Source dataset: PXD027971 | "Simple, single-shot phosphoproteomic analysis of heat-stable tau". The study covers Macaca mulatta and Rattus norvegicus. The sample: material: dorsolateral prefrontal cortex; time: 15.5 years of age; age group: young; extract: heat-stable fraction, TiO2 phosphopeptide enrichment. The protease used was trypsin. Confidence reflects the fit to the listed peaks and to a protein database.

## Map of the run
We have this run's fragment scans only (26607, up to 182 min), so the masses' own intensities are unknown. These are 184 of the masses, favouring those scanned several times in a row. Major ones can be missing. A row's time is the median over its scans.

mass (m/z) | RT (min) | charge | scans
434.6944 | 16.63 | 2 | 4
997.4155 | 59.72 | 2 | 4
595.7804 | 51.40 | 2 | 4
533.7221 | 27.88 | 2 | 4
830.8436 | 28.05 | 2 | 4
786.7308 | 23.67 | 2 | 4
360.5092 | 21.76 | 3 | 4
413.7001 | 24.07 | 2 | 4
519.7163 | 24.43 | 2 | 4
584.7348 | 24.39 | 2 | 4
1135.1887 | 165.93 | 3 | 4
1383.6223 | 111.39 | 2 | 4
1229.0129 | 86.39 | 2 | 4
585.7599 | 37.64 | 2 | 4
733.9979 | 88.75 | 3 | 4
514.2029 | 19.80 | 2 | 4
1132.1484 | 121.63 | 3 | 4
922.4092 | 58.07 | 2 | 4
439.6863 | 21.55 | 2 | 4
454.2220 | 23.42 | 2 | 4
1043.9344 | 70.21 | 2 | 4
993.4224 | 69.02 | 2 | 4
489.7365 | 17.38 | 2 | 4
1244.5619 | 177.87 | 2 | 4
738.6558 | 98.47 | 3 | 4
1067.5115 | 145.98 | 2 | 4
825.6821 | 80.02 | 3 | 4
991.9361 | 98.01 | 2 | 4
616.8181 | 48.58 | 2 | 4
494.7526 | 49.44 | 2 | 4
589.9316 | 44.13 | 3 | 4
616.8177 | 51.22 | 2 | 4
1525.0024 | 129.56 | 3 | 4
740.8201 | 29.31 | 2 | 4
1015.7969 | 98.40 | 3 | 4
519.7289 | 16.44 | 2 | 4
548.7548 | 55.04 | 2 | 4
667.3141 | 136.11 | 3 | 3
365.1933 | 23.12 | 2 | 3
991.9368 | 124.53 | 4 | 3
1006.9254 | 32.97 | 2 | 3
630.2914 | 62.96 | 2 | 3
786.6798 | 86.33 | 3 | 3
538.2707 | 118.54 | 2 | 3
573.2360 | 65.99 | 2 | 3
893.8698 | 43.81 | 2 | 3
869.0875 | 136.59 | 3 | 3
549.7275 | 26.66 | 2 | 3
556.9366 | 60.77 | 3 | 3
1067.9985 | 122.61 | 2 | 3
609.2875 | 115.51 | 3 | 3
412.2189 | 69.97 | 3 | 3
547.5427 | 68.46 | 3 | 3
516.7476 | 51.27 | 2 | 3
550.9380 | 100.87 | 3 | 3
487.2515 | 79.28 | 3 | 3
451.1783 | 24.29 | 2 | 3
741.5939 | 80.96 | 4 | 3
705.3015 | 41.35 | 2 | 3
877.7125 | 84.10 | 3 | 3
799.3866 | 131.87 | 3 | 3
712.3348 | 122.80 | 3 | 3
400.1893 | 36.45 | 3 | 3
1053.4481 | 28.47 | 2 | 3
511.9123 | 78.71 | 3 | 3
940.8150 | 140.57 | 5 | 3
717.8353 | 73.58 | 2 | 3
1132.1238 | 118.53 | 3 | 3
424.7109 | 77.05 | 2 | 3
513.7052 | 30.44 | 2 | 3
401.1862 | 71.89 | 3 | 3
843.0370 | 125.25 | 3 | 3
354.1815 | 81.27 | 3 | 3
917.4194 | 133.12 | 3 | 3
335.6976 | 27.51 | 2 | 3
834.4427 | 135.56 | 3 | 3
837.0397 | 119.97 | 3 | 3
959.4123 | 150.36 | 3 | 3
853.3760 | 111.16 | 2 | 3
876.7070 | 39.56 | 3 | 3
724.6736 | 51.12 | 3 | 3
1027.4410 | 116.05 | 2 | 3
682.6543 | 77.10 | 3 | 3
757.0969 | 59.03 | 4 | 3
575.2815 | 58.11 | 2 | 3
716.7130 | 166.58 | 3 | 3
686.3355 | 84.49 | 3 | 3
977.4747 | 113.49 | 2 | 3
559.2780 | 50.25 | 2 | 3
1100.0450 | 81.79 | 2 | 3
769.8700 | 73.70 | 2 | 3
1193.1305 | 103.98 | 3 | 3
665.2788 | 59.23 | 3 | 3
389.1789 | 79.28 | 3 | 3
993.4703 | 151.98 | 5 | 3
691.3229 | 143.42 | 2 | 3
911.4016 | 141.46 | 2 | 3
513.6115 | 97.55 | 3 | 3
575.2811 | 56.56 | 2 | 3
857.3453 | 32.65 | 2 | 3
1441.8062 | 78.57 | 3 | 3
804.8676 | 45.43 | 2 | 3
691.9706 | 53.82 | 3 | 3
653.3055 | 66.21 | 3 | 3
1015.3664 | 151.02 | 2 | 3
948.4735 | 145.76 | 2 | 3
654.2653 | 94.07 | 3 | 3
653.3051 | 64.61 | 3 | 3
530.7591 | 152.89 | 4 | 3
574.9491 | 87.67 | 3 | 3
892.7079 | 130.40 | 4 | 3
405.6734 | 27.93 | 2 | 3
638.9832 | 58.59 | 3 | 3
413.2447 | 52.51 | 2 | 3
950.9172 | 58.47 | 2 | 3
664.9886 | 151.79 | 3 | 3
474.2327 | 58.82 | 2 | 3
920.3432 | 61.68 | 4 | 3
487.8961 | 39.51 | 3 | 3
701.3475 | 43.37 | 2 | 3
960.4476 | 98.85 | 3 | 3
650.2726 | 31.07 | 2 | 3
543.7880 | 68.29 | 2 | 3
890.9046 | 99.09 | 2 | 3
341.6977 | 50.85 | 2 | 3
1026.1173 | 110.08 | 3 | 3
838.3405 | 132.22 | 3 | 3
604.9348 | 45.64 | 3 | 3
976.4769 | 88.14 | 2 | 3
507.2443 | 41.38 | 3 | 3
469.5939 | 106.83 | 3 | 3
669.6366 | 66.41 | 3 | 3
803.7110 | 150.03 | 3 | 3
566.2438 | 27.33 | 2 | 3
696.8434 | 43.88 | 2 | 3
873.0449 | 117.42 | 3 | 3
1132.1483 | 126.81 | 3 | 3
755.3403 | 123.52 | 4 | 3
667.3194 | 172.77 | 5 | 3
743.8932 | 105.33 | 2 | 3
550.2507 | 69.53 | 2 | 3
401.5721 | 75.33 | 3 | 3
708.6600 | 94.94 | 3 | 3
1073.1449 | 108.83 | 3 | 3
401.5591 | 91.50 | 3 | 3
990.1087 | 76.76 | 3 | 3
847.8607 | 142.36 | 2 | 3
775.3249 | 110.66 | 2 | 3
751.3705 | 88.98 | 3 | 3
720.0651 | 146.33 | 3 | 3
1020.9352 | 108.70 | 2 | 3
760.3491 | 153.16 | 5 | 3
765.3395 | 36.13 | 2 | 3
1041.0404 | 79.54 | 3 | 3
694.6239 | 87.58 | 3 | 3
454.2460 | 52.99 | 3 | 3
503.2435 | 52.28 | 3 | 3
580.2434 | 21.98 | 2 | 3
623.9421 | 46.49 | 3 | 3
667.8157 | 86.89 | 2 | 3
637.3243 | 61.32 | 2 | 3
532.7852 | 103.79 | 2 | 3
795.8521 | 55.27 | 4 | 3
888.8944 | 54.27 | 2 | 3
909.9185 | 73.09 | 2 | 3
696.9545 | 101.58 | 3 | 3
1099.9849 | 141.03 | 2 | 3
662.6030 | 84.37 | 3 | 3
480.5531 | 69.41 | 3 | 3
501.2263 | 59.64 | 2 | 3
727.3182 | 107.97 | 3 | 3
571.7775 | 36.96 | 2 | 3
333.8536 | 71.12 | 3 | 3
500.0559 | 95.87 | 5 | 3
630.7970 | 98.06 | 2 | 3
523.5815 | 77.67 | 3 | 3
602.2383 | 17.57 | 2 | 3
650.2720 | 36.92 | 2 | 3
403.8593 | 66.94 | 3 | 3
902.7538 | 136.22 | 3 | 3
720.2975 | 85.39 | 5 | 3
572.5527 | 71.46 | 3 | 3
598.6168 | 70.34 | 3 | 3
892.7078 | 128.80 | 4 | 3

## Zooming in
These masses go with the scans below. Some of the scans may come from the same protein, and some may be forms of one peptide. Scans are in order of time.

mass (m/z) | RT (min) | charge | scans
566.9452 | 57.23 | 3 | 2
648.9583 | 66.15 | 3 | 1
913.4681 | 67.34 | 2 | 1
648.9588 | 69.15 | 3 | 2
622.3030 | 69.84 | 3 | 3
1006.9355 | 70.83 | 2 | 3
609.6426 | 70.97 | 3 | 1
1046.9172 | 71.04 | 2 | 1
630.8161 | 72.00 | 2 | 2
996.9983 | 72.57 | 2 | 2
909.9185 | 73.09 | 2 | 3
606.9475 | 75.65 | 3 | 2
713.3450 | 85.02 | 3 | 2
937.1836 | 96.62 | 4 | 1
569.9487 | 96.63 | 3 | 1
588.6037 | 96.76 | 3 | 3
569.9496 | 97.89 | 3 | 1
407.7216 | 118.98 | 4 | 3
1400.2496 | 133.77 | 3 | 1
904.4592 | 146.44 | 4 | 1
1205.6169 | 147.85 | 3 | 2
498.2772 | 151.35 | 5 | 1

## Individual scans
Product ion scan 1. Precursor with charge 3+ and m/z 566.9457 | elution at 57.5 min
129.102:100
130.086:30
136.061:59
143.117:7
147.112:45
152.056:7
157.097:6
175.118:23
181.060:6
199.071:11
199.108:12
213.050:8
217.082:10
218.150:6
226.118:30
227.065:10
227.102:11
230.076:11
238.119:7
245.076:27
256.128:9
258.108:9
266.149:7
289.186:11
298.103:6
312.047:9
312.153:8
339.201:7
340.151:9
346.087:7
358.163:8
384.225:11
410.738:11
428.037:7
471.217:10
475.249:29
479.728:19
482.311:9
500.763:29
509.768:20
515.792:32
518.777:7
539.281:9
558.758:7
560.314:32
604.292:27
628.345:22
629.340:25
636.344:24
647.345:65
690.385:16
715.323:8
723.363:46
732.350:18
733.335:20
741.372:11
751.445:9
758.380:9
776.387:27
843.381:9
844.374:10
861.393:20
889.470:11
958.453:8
Sequences that fit: {"EDLKPSAPQQ[Deamidated]EGEAAK": "75%", "EDLKPSAPQ[Deamidated]QEGEAAK": "20%"}
The doubt is over which residue is modified.
What each peak is, assuming the first: y1 (147.112), y2 (218.150), y3 (289.186), y5 (475.249), y6 (604.292), y7 (733.335), y8 (861.393), y9 (958.453), y9++ (479.728), y11++ (558.758), b2 (245.076), b3 (358.163), b7 (741.372), y1-H2O (129.102), y1-NH3 (130.086), y7-H2O (715.323), y8-H2O (843.381), y8-NH3 (844.374), y9-NH3++ (471.217), y15-H2O++ (776.387), b2-H2O (227.065), b3-H2O (340.151), b7-H2O (723.363), a2 (217.082), PSA-H2O internal (238.119), PSA internal (256.128), GEA internal (258.108), KPSA internal (384.225)

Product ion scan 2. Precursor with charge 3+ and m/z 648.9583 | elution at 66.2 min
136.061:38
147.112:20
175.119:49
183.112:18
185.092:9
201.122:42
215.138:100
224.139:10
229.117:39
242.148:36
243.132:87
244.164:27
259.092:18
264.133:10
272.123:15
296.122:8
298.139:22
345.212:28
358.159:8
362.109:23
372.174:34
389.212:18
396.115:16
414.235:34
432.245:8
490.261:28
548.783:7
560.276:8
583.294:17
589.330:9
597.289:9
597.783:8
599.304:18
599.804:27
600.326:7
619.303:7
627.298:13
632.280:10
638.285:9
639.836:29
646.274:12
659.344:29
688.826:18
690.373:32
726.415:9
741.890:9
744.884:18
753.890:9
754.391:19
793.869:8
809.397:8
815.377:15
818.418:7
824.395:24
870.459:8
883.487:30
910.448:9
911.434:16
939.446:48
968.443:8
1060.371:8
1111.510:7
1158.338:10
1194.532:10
Sequences that fit: {"IEEVLS[Phospho]PEGSPSKS[Phospho]PTK": "55%", "IEEVLS[Phospho]PEGSPS[Phospho]KSPTK": "40%", "IEEVLS[Phospho]PEGS[Phospho]PSKSPTK": "5%"}
The doubt is over which residue is modified.
What each peak is, assuming the first: y1 (147.112), y3 (345.212), y7 (824.395), y8 (911.434), y9 (968.443), y11 (1194.532), y11++ (597.783), b2 (243.132), b3 (372.174), y4-H3PO4 (414.235), y7-H3PO4 (726.415), y9-H3PO4 (870.459), y11-H3PO4++ (548.783), y12-H3PO4++ (632.280), y13-H3PO4++ (688.826), a2 (215.138), SPS internal (272.123), EEV internal (358.159)

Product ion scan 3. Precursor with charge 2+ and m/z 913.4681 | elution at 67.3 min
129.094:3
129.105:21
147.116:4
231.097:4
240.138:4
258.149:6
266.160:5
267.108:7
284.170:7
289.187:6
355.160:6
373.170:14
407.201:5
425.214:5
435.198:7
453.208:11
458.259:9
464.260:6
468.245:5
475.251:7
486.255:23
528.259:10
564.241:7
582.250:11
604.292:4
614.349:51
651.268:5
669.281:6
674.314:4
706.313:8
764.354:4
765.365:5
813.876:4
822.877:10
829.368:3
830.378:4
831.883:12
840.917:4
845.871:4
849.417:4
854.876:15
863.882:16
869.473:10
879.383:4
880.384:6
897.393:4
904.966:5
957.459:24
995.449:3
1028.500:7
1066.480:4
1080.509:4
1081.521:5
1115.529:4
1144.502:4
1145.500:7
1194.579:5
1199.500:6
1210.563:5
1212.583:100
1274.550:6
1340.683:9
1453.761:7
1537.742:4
Sequences that fit: {"KEDLKPSAPQQEGEAAK": "99%"}
What each peak is: y1 (147.116), y3 (289.187), y5 (475.251), y6 (604.292), y9 (957.459), y10 (1028.500), y11 (1115.529), y12 (1212.583), y13 (1340.683), y14 (1453.761), y16++ (849.417), b3 (373.170), b4 (486.255), b5 (614.349), b8 (869.473), b14 (1537.742), y12-H2O (1194.579), b3-H2O (355.160), b4-H2O (468.245), a4 (458.259), APQQ internal (425.214), PQQEGE internal (669.281)

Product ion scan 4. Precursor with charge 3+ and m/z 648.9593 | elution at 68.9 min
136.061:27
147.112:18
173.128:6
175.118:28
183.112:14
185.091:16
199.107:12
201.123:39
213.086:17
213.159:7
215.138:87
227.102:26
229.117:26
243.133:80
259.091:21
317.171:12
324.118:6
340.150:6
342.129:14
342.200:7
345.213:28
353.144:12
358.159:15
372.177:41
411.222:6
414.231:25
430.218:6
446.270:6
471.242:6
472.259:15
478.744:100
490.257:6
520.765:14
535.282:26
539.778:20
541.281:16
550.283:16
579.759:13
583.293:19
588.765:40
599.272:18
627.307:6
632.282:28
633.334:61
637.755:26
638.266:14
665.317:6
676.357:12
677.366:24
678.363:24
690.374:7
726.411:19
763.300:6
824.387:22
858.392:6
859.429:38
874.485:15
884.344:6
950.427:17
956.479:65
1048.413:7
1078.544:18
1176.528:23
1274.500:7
Sequences that fit: {"IEEVLSPEGS[Phospho]PSKS[Phospho]PTK": "95%"}
What each peak is: y1 (147.112), y3 (345.213), y7 (824.387), y9 (1048.413), y11 (1274.500), y11++ (637.755), b2 (243.133), b3 (372.177), b4 (471.242), y4-H3PO4 (414.231), y7-H3PO4 (726.411), y9-H3PO4 (950.427), y11-H3PO4 (1176.528), y11-H3PO4++ (588.765), y12-H3PO4++ (632.282), a2 (215.138), EEV-H2O internal (340.150), EVL internal (342.200), EEV internal (358.159)

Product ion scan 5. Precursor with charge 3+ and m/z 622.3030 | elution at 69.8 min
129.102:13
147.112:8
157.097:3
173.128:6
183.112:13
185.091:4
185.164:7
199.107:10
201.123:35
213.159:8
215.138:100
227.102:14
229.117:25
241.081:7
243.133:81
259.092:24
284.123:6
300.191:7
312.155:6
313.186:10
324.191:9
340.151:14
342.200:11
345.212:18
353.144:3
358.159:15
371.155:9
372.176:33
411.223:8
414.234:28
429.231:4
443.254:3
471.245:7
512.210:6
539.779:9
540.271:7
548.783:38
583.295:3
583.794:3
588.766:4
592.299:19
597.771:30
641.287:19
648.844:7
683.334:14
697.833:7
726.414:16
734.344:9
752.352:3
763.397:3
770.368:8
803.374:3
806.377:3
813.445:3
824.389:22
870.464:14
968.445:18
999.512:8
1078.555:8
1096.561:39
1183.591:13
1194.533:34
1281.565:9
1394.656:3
Against scan 4, the neutral mass is about 79.97 Da lighter. Recurring here: scan 4's b2, b3, b4, y1, y3 and y7. Moved by the same mass, divided by the ion's charge: that scan's y9 to 968.445, y11 to 1194.533, y11++ to 597.771.
Sequences that fit: {"IEEVLSPEGSPSKS[Phospho]PTK": "98%"}
What each peak is: y1 (147.112), y3 (345.212), y4 (512.210), y7 (824.389), y9 (968.445), y11 (1194.533), y11++ (597.771), y12 (1281.565), y12++ (641.287), y13 (1394.656), y13++ (697.833), b2 (243.133), b3 (372.176), b4 (471.245), y1-H2O (129.102), y4-H3PO4 (414.234), y7-H3PO4 (726.414), y7-H2O (806.377), y8-H3PO4 (813.445), y9-H3PO4 (870.464), y10-H3PO4 (999.512), y11-H3PO4 (1096.561), y11-H3PO4++ (548.783), y11-H2O++ (588.766), y12-H3PO4 (1183.591), y12-H3PO4++ (592.299), y13-H3PO4++ (648.844), y15-NH3++ (803.374), a2 (215.138), SP-CO internal (157.097), LS-CO internal (173.128), LS-H2O internal (183.112), SP internal (185.091), VL-CO internal (185.164), PT internal (199.107), LS internal (201.123), VL internal (213.159), PE internal (227.102), EV internal (229.117), EE-H2O internal (241.081), EE internal (259.092), PEG internal (284.123), VLS internal (300.191), PSK internal (313.186), EVL-H2O internal (324.191), EEV-H2O internal (340.151), EVL internal (342.200), EEV internal (358.159), SPEG internal (371.155), EVLS internal (429.231)

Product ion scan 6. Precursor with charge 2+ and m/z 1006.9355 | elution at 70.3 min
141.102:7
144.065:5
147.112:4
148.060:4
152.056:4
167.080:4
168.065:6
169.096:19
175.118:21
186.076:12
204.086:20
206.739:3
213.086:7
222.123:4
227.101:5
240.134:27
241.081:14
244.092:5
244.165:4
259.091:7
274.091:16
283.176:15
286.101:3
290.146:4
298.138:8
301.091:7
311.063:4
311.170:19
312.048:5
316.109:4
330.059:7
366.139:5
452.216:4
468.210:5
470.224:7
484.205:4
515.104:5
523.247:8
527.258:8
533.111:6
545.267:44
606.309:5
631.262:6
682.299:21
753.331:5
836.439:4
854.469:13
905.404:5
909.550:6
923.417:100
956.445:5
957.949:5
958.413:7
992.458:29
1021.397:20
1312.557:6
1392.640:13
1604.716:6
Sequences that fit: {"APAAPDPASVDPPS[Phospho]DPSADR": "90%"}
What each peak is: y1 (175.118), y2 (290.146), y5 (545.267), y9 (1021.397), b2 (169.096), b3 (240.134), b4 (311.170), b6 (523.247), b11 (992.458), y5-H2O (527.258), y9-H3PO4 (923.417), y14-H3PO4 (1392.640), y16-H3PO4 (1604.716), b3-H2O (222.123), a2 (141.102), a4 (283.176), parent-H3PO4++ (957.949), PD internal (213.086), PDPAS internal (468.210), PASVD internal (470.224)

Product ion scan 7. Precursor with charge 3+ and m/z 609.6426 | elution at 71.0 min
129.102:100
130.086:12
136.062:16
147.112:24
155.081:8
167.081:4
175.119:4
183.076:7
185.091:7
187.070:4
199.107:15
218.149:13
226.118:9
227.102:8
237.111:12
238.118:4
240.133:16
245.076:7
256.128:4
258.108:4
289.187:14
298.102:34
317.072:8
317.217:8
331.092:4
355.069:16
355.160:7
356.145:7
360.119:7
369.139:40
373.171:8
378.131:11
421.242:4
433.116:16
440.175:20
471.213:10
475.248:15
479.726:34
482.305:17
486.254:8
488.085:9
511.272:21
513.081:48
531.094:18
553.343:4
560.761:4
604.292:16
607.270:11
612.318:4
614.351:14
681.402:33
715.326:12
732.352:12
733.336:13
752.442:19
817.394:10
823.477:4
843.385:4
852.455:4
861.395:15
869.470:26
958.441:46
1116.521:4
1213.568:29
Compared with scan 3, this peptide measures about 0.98 Da heavier. Recurring here: that scan's b3, b4, b5, b8, y1, y3, y5 and y6. Shifted by that mass: scan 3's y9 to 958.441, y11 to 1116.521, y12 to 1213.568.
Sequences that fit: {"KEDLKPSAPQ[Deamidated]QEGEAAK": "60%", "KEDLKPSAPQQ[Deamidated]EGEAAK": "35%"}
The doubt is over which residue is modified.
What each peak is, assuming the first: y1 (147.112), y2 (218.149), y3 (289.187), y5 (475.248), y6 (604.292), y7 (732.352), y8 (861.395), y9 (958.441), y9++ (479.726), y11 (1116.521), y12 (1213.568), b3 (373.171), b4 (486.254), b5 (614.351), b8 (869.470), b11++ (612.318), y1-H2O (129.102), y1-NH3 (130.086), y7-NH3 (715.326), y8-H2O (843.385), y9-NH3++ (471.213), b2-H2O (240.133), b3-H2O (355.160), b3-NH3 (356.145), b8-NH3 (852.455), PSA-H2O internal (238.118), PSA internal (256.128), GEA internal (258.108)

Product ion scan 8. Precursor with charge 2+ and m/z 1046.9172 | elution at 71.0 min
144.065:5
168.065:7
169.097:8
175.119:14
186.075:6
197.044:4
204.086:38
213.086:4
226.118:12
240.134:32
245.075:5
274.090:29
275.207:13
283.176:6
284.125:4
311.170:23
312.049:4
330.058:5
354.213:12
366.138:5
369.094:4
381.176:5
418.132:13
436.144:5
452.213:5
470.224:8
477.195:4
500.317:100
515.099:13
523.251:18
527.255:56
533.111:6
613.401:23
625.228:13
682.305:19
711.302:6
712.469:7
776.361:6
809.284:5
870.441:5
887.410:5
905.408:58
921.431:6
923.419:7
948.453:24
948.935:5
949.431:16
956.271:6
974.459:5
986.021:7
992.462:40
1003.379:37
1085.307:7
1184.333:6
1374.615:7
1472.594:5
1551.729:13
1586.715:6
Relative to scan 6, this peptide measures about 79.96 Da heavier. Recurring here: that scan's b2, b3, b4, b6, b11 and y1. Shifted by that mass: scan 6's y5 to 625.228.
Sequences that fit: {"APAAPDPASVDPPS[Phospho]DPS[Phospho]ADR": "85%"}
What each peak is: y1 (175.119), y5 (625.228), b2 (169.097), b3 (240.134), b4 (311.170), b6 (523.251), b11 (992.462), y5-H3PO4 (527.255), y7-H3PO4 (809.284), y9-H3PO4 (1003.379), y14-H3PO4 (1472.594), b11-H2O (974.459), a4 (283.176), APD internal (284.125), APDP internal (381.176), PAAPD internal (452.213), PASVD internal (470.224)

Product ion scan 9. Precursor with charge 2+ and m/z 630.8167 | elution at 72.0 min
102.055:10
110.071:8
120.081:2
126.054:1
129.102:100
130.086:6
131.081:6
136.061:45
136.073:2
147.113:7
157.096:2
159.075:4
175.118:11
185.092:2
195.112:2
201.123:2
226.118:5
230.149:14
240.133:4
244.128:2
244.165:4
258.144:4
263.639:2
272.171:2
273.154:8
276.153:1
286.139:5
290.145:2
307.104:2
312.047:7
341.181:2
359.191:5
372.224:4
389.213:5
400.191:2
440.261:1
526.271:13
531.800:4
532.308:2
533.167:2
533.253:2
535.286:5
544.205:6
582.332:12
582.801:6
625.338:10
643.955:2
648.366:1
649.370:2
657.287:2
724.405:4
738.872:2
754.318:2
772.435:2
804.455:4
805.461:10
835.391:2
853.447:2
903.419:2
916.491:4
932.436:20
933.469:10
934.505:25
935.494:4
Sequences that fit: {"KTETIM[Oxidation]DAAHK": "90%"}
What each peak is: y1 (147.113), b2 (230.149), b3 (359.191), b7 (835.391), y1-H2O (129.102), y1-NH3 (130.086), b3-H2O (341.181), E immonium (102.055), H immonium (110.071)

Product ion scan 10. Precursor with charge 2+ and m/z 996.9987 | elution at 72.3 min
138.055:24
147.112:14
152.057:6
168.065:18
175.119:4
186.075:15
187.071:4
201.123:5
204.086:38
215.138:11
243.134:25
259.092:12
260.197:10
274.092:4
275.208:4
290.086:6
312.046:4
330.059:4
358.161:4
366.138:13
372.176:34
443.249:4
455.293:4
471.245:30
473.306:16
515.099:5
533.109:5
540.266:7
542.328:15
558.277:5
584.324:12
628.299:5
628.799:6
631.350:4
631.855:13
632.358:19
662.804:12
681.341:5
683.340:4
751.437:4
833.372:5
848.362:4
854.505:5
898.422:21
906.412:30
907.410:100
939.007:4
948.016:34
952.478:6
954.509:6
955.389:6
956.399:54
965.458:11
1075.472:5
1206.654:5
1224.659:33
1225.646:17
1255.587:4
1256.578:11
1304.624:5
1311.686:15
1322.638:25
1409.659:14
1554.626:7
Against scan 4, the neutral mass is about 48.13 Da heavier. Recurring here: scan 4's b2, b3, b4 and y1. Shifted by that mass: scan 4's y11 to 1322.638 (y12 here).
Sequences that fit: {"IEEVLSPEGSPSKS[Phospho]PTKK": "95%"}
What each peak is: y1 (147.112), y2 (275.208), y4 (473.306), y8 (952.478), y12 (1322.638), y13 (1409.659), b2 (243.134), b3 (372.176), b4 (471.245), b5 (584.324), y4-H2O (455.293), y5-H3PO4 (542.328), y8-H3PO4 (854.505), y10-NH3++ (540.266), y12-H3PO4 (1224.659), y12-H2O (1304.624), y13-H3PO4 (1311.686), a2 (215.138), a4 (443.249), parent-H3PO4++ (948.016), EEV internal (358.161)

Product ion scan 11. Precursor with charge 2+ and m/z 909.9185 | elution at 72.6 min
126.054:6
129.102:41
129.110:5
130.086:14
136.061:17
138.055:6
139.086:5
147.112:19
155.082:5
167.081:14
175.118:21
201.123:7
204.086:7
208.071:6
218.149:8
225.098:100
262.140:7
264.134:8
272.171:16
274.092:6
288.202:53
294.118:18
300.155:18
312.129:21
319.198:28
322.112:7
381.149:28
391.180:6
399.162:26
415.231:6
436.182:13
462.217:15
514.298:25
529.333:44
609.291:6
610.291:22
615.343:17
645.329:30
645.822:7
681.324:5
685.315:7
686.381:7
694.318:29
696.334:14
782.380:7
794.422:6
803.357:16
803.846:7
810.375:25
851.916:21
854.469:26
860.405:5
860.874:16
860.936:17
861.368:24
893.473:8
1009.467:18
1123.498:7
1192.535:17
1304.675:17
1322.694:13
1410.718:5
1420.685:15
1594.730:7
Sequences that fit: {"SHSSPSLNPDTS[Phospho]PITAK": "65%", "SHSSPSLNPDT[Phospho]SPITAK": "30%"}
The doubt is over which residue is modified.
What each peak is, assuming the first: y1 (147.112), y2 (218.149), y3 (319.198), y5 (529.333), y9 (1009.467), y13 (1420.685), y15 (1594.730), b2 (225.098), b3 (312.129), b4 (399.162), b7 (696.334), b8 (810.375), b11 (1123.498), y1-H2O (129.102), y1-NH3 (130.086), y2-NH3 (201.123), y11-NH3++ (610.291), y13-H3PO4 (1322.694), b3-H2O (294.118), b4-H2O (381.149), b12-H3PO4 (1192.535), a8 (782.380), parent-H3PO4++ (860.936)

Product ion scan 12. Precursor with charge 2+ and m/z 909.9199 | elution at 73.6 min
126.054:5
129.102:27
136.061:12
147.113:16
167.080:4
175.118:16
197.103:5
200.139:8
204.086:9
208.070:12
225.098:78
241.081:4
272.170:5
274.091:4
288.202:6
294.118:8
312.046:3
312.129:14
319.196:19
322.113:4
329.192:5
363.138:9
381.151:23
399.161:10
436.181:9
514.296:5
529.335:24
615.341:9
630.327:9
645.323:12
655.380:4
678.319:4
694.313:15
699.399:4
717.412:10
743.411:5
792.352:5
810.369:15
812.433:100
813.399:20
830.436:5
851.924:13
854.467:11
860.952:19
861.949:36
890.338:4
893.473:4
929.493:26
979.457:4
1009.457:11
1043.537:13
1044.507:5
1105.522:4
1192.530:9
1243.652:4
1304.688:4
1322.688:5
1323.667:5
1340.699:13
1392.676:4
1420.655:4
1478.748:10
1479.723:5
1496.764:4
Sequences that fit: {"SHSS[Phospho]PSLNPDTSPITAK": "90%", "SHSSPS[Phospho]LNPDTSPITAK": "5%"}
The doubt is over which residue is modified.
What each peak is, assuming the first: y1 (147.113), y3 (319.196), y5 (529.335), y7 (717.412), y9 (929.493), y10 (1043.537), y12 (1243.652), y13 (1340.699), b2 (225.098), b3 (312.129), b8 (890.338), y1-H2O (129.102), y2-H2O (200.139), y7-H2O (699.399), y13-H2O (1322.688), y13-NH3 (1323.667), y15-H3PO4 (1496.764), b3-H2O (294.118), b4-H3PO4 (381.151), b7-H3PO4 (678.319), b8-H3PO4 (792.352), b12-H3PO4 (1192.530), a2 (197.103)

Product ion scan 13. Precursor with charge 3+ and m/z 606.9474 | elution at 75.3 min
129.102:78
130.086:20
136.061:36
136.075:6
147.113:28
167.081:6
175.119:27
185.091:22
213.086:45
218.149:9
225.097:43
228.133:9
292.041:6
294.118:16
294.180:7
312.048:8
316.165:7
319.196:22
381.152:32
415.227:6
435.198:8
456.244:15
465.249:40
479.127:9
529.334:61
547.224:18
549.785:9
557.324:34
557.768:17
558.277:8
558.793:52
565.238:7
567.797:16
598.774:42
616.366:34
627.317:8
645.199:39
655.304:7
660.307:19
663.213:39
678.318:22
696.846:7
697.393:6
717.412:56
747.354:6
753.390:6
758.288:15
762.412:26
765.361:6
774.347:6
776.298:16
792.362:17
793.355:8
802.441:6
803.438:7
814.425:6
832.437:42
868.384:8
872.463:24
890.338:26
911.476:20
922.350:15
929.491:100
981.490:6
The same neutral mass as scan 12, in a different charge state, but 2 min later. A modification may sit on another residue here, which would move the fragments between the two sites. The peaks in common include that scan's b2, b8, y1, y3, y5, y7 and y9.
Sequences that fit: {"SHS[Phospho]SPSLNPDTSPITAK": "55%", "SHSS[Phospho]PSLNPDTSPITAK": "45%"}
The doubt is over which residue is modified.
What each peak is, assuming the first: y1 (147.113), y2 (218.149), y3 (319.196), y5 (529.334), y6 (616.366), y7 (717.412), y8 (832.437), y9 (929.491), y9++ (465.249), b2 (225.097), b4 (479.127), b6 (663.213), b7 (776.298), b8 (890.338), y1-H2O (129.102), y1-NH3 (130.086), y8-H2O (814.425), y9-H2O (911.476), y9-H2O++ (456.244), b3-H3PO4 (294.118), b4-H3PO4 (381.152), b6-H3PO4 (565.238), b6-H2O (645.199), b7-H3PO4 (678.318), b7-H2O (758.288), b8-H3PO4 (792.362), SP-H2O internal (167.081), SP internal (185.091), PD internal (213.086), LN internal (228.133)

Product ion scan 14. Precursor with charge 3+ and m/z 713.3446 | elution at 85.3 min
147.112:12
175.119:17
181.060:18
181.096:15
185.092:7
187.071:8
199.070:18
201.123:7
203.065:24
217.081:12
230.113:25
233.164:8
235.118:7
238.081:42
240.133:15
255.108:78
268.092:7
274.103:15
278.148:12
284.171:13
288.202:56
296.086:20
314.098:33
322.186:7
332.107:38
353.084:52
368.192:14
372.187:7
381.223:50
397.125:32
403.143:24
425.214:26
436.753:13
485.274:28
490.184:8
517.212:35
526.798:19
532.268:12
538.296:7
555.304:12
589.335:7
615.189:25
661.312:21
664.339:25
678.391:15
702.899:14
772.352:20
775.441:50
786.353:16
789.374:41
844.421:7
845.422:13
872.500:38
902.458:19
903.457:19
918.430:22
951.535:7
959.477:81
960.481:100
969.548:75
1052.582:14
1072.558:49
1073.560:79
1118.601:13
Sequences that fit: {"[Acetyl]-SSDASQGVITT[Phospho]PPPPSIPHK": "98%"}
What each peak is: y1 (147.112), y2 (284.171), y3 (381.223), y6 (678.391), y7 (775.441), y8 (872.500), y8++ (436.753), y9 (969.548), y9++ (485.274), b2 (217.081), b3 (332.107), b4 (403.143), y9-H2O (951.535), y10-H3PO4 (1052.582), y10-H3PO4++ (526.798), b2-H2O (199.070), b3-H2O (314.098), SDA internal (274.103), SQGV internal (372.187), PPPPSI internal (589.335)

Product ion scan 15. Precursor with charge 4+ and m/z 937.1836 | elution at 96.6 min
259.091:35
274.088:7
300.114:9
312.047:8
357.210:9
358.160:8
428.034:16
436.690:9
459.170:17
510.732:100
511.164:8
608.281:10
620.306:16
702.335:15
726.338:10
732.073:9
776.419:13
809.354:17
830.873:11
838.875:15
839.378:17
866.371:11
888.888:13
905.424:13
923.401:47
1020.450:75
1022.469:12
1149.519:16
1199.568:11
Sequences that fit: {"ETPQGELRPEVAEDEVPRS[Phospho]PVAEEPGGGGSSSSEAK selected as M+1": "40%", "ET[Phospho]PQGELRPEVAEDEVPRSPVAEEPGGGGSSSSEAK selected as M+1": "20%"}
The doubt is over which residue is modified.
What each peak is, assuming the first: y6 (608.281), y9 (809.354), y10 (866.371), y11 (923.401), y12 (1020.450), y12++ (510.732), y13 (1149.519), EE internal (259.091)

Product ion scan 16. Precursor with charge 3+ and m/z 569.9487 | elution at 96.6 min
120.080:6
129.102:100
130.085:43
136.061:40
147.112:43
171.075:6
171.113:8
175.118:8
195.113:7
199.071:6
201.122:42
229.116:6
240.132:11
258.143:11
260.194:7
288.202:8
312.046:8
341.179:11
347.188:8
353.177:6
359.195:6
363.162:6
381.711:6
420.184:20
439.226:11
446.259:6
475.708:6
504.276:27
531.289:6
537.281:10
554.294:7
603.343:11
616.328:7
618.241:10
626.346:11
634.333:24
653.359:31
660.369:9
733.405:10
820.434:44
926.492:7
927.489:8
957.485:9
Sequences that fit: {"T[Phospho]KENVVHSVTSVAEK": "99%"}
What each peak is: y1 (147.112), y3 (347.188), y4 (446.259), y6 (634.333), y7 (733.405), y8 (820.434), y9 (957.485), y1-H2O (129.102), y1-NH3 (130.085), y2-H2O (258.143), y6-H2O (616.328), y12-H2O++ (626.346), b3-H3PO4 (341.179), b5-H3PO4 (554.294), b6-H3PO4 (653.359), b8-H3PO4++ (439.226), parent-H3PO4+++ (537.281), VA internal (171.113), VT internal (201.122)

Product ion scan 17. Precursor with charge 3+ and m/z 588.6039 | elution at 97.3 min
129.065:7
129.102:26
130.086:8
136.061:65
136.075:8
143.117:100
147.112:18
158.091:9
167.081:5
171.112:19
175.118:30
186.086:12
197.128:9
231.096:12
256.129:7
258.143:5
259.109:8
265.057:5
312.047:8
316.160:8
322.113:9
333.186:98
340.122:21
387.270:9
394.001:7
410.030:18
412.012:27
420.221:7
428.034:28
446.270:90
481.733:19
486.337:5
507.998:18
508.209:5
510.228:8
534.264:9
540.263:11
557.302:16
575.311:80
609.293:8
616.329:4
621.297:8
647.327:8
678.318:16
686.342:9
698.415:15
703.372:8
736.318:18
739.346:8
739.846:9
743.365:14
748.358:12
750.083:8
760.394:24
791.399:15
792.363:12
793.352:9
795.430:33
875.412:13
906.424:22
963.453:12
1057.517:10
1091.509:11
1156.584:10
Sequences that fit: {"GLSDHVS[Phospho]LDGQELGTR": "99%"}
What each peak is: y1 (175.118), y3 (333.186), y4 (446.270), y5 (575.311), y6 (703.372), y7 (760.394), y8 (875.412), b2 (171.112), b3 (258.143), b5 (510.228), b6 (609.293), y1-NH3 (158.091), y3-NH3 (316.160), y5-H2O (557.302), y6-NH3 (686.342), y7-NH3 (743.365), y10-H3PO4 (1057.517), y11-H3PO4 (1156.584), y12-H3PO4++ (647.327), y14-H3PO4++ (748.358), b7-H3PO4 (678.318), b8-H3PO4 (791.399), b9-H3PO4 (906.424), b10-H3PO4 (963.453), b11-H3PO4 (1091.509), a2 (143.117), GQ internal (186.086), SDH-H2O internal (322.113), SDH internal (340.122)

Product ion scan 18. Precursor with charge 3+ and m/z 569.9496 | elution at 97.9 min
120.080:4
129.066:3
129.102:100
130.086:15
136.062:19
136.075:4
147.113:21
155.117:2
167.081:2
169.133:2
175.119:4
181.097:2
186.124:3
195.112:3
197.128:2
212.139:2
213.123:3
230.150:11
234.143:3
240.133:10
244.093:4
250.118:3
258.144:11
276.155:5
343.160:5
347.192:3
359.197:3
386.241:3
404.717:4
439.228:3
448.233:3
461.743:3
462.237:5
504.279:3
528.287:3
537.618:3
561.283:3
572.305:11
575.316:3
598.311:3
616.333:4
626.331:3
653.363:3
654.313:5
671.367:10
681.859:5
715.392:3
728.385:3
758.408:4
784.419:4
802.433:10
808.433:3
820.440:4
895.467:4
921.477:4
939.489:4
Sequences that fit: {"TKENVVHSVT[Phospho]SVAEK": "80%", "TKENVVHSVTS[Phospho]VAEK": "15%", "TKENVVHS[Phospho]VTSVAEK": "5%"}
The doubt is over which residue is modified.
What each peak is, assuming the first: y1 (147.113), y2 (276.155), y3 (347.192), b2 (230.150), b3 (359.197), b5 (572.305), b6 (671.367), b7 (808.433), b7++ (404.717), b8 (895.467), b8++ (448.233), y1-H2O (129.102), y1-NH3 (130.086), y2-H2O (258.144), y6-H3PO4 (616.333), y7-H3PO4 (715.392), y8-H3PO4 (802.433), y9-H3PO4 (939.489), y12-H3PO4++ (626.331), b2-H2O (212.139), b2-NH3 (213.123), b6-H2O (653.363), b8-H2O++ (439.228), ENV internal (343.160)

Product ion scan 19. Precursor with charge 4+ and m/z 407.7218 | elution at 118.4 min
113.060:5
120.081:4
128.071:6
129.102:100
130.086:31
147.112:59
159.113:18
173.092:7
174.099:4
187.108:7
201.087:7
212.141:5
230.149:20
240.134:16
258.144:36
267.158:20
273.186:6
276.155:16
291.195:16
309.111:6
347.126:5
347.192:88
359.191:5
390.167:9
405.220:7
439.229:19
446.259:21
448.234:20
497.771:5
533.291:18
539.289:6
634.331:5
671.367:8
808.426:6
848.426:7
Against scan 16, this peptide measures about 79.97 Da lighter. The peaks in common include that scan's y1, y3, y4 and y6.
Sequences that fit: {"TKENVVHSVTSVAEK": "99%"}
What each peak is: y1 (147.112), y2 (276.155), y3 (347.192), y3++ (174.099), y4 (446.259), y5 (533.291), y6 (634.331), b2 (230.149), b3 (359.191), b6 (671.367), b7 (808.426), b8++ (448.234), b9++ (497.771), y1-H2O (129.102), y1-NH3 (130.086), y2-H2O (258.144), b2-H2O (212.141), b8-H2O++ (439.229), b10-H2O++ (539.289), SV-CO internal (159.113), AE-CO internal (173.092), SV internal (187.108), AE internal (201.087)

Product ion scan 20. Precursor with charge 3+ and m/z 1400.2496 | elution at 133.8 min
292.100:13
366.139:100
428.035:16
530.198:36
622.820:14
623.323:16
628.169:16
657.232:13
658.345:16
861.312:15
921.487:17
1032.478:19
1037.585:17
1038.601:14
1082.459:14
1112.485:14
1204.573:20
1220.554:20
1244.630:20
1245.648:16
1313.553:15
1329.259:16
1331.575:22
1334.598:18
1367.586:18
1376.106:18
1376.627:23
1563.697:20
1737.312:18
Sequences that fit: not identified

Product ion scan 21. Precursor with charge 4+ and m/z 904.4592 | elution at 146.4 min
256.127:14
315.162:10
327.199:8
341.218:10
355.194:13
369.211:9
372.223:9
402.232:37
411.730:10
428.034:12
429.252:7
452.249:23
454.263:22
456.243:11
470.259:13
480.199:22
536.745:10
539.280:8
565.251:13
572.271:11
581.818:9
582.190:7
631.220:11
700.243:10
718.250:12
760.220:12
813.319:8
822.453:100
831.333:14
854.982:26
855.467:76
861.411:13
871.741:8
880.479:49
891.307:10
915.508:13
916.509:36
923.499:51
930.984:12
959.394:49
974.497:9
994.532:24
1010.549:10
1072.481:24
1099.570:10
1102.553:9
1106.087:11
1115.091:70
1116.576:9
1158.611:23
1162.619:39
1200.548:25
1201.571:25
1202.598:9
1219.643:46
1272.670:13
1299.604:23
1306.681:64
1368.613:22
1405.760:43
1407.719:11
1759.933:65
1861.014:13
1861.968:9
Sequences that fit: {"AHSS[Phospho]PASLQLGAVSPGTLTPTGVVSGPAATPTAQHLR": "70%", "AHS[Phospho]SPASLQLGAVSPGTLTPTGVVSGPAATPTAQHLR": "15%"}
The doubt is over which residue is modified.
What each peak is, assuming the first: y7 (822.453), y7++ (411.730), y8 (923.499), y9 (994.532), y11 (1162.619), y11++ (581.818), y12 (1219.643), y13 (1306.681), y14 (1405.760), y18 (1759.933), y18++ (880.479), y19++ (930.984), y23++ (1115.091), y24++ (1158.611), b6 (631.220), b7 (718.250), b8 (831.333), b9 (959.394), b9++ (480.199), b10 (1072.481), b10++ (536.745), b11++ (565.251), b12 (1200.548), b13 (1299.604), b7-H2O (700.243), b8-H2O (813.319), b9-H3PO4 (861.411), b10-H3PO4 (974.497), b12-H3PO4 (1102.553), b14-H2O (1368.613), b24-H3PO4++ (1106.087), PAS internal (256.127), GAVS internal (315.162), LGAV internal (341.218), AVSP internal (355.194), PASL internal (369.211), PTGVV internal (454.263), PGTLT internal (470.259), PAATPT internal (539.280)

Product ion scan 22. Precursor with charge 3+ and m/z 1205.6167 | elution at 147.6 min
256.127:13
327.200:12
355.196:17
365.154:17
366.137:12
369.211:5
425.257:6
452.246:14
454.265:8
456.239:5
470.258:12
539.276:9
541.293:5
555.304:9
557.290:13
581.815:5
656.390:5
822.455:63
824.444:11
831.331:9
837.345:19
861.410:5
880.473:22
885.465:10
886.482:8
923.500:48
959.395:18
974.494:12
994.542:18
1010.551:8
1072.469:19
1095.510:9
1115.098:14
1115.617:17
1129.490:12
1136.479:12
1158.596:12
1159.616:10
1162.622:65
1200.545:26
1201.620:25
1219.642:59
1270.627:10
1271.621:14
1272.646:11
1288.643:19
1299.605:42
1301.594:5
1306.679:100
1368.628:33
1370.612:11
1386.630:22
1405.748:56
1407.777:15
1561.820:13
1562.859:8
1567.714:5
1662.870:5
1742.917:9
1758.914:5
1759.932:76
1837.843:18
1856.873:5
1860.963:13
Sequences that fit: {"AHSS[Phospho]PASLQLGAVSPGTLTPTGVVSGPAATPTAQHLR": "70%", "AHS[Phospho]SPASLQLGAVSPGTLTPTGVVSGPAATPTAQHLR": "20%", "AHSSPAS[Phospho]LQLGAVSPGTLTPTGVVSGPAATPTAQHLR": "10%"}
The doubt is over which residue is modified.
What each peak is, assuming the first: y3 (425.257), y7 (822.455), y8 (923.500), y9 (994.542), y11 (1162.622), y11++ (581.815), y12 (1219.642), y13 (1306.679), y14 (1405.748), y16 (1561.820), y17 (1662.870), y18 (1759.932), y18++ (880.473), y19 (1860.963), y23++ (1115.098), y24++ (1158.596), b8 (831.331), b9 (959.395), b10 (1072.469), b11 (1129.490), b12 (1200.545), b13 (1299.605), b14 (1386.630), y18-NH3 (1742.917), b4-H3PO4 (365.154), b9-H3PO4 (861.410), b10-H3PO4 (974.494), b13-H3PO4 (1201.620), b14-H3PO4 (1288.643), b14-H2O (1368.628), b19-H2O (1837.843), PAS internal (256.127), AVSP internal (355.196), PASL internal (369.211), PTGVV internal (454.265), PGTLT internal (470.258), PAATPT internal (539.276), PTGVVS internal (541.293)

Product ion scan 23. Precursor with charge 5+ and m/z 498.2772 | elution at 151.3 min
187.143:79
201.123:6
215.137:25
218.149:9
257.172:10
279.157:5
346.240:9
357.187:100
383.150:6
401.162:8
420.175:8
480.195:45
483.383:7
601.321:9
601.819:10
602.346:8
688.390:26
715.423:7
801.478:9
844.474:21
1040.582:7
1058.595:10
Sequences that fit: {"TLTGKTITLEVEPSDTIENVKAK": "90%"}
What each peak is: y2 (218.149), y3 (346.240), y6 (688.390), y7 (801.478), y11++ (601.321), b2 (215.137), b6 (602.346), b7 (715.423), b10 (1058.595), y2-NH3 (201.123), b10-H2O (1040.582), a2 (187.143), PSDT internal (401.162), y11++ 13C (601.819)

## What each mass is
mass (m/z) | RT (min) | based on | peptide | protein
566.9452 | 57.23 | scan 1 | EDLKPSAPQQ[Deamidated]EGEAAK (site uncertain) | Gamma-synuclein (A0A8J8XDQ0)
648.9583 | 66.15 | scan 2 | IEEVLS[Phospho]PEGSPSKS[Phospho]PTK (site uncertain) | Class II aldolase/adducin N-terminal domain-containing protein (A0A8J8XTH3)
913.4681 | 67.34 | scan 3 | KEDLKPSAPQQEGEAAK | Gamma-synuclein (A0A8J8XDQ0)
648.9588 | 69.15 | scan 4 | IEEVLSPEGS[Phospho]PSKS[Phospho]PTK | Class II aldolase/adducin N-terminal domain-containing protein (A0A8J8XTH3)
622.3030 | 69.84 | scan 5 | IEEVLSPEGSPSKS[Phospho]PTK | Class II aldolase/adducin N-terminal domain-containing protein (A0A8J8XTH3)
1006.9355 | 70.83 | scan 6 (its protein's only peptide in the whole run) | APAAPDPASVDPPS[Phospho]DPSADR | FAM123A (rests on one peptide)
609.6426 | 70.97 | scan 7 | KEDLKPSAPQ[Deamidated]QEGEAAK (site uncertain) | Gamma-synuclein (A0A8J8XDQ0)
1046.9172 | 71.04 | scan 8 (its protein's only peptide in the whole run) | APAAPDPASVDPPS[Phospho]DPS[Phospho]ADR | FAM123A (rests on one peptide)
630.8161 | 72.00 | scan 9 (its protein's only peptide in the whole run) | KTETIM[Oxidation]DAAHK | Pstpip2 (rests on one peptide)
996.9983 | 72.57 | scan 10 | IEEVLSPEGSPSKS[Phospho]PTKK | Class II aldolase/adducin N-terminal domain-containing protein (A0A8J8XTH3)
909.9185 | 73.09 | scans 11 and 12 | SHSS[Phospho]PSLNPDTSPITAK (site uncertain) | PSD3
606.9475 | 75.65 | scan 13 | SHS[Phospho]SPSLNPDTSPITAK (site uncertain) | PSD3
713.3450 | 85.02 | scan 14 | [Acetyl]-SSDASQGVITT[Phospho]PPPPSIPHK | Class II aldolase/adducin N-terminal domain-containing protein (A0A8J8XTH3)
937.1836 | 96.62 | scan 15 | ETPQGELRPEVAEDEVPRS[Phospho]PVAEEPGGGGSSSSEAK selected as M+1 (only a guess) | SH3 domain-binding protein 5 (A0A8J8Y1G1), if the peptide is right
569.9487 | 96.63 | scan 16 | T[Phospho]KENVVHSVTSVAEK | Gamma-synuclein (A0A8J8XDQ0)
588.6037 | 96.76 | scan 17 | GLSDHVS[Phospho]LDGQELGTR | SH3 domain-binding protein 5 (A0A8J8Y1G1)
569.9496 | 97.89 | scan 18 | TKENVVHSVT[Phospho]SVAEK (site uncertain) | Gamma-synuclein (A0A8J8XDQ0)
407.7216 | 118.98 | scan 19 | TKENVVHSVTSVAEK | Gamma-synuclein (A0A8J8XDQ0)
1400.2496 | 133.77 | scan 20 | not assigned | -
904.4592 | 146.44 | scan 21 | AHSS[Phospho]PASLQLGAVSPGTLTPTGVVSGPAATPTAQHLR (site uncertain) | YAP1
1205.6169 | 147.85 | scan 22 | AHSS[Phospho]PASLQLGAVSPGTLTPTGVVSGPAATPTAQHLR (site uncertain) | YAP1
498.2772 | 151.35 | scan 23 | TLTGKTITLEVEPSDTIENVKAK | Uba52 (or a close relative)

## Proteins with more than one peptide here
- Scans 1, 3, 7, 16, 18 and 19: 3 peptides of Gamma-synuclein (EGK_19662, A0A8J8XDQ0). These scans cover residues 44-58 and 97-113 of its 127 residues.
- Scans 2, 4, 5, 10 and 14: 3 peptides of Class II aldolase/adducin N-terminal domain-containing protein (EGK_20056, A0A8J8XTH3). These scans cover residues 2-21 and 668-685 of its 706 residues.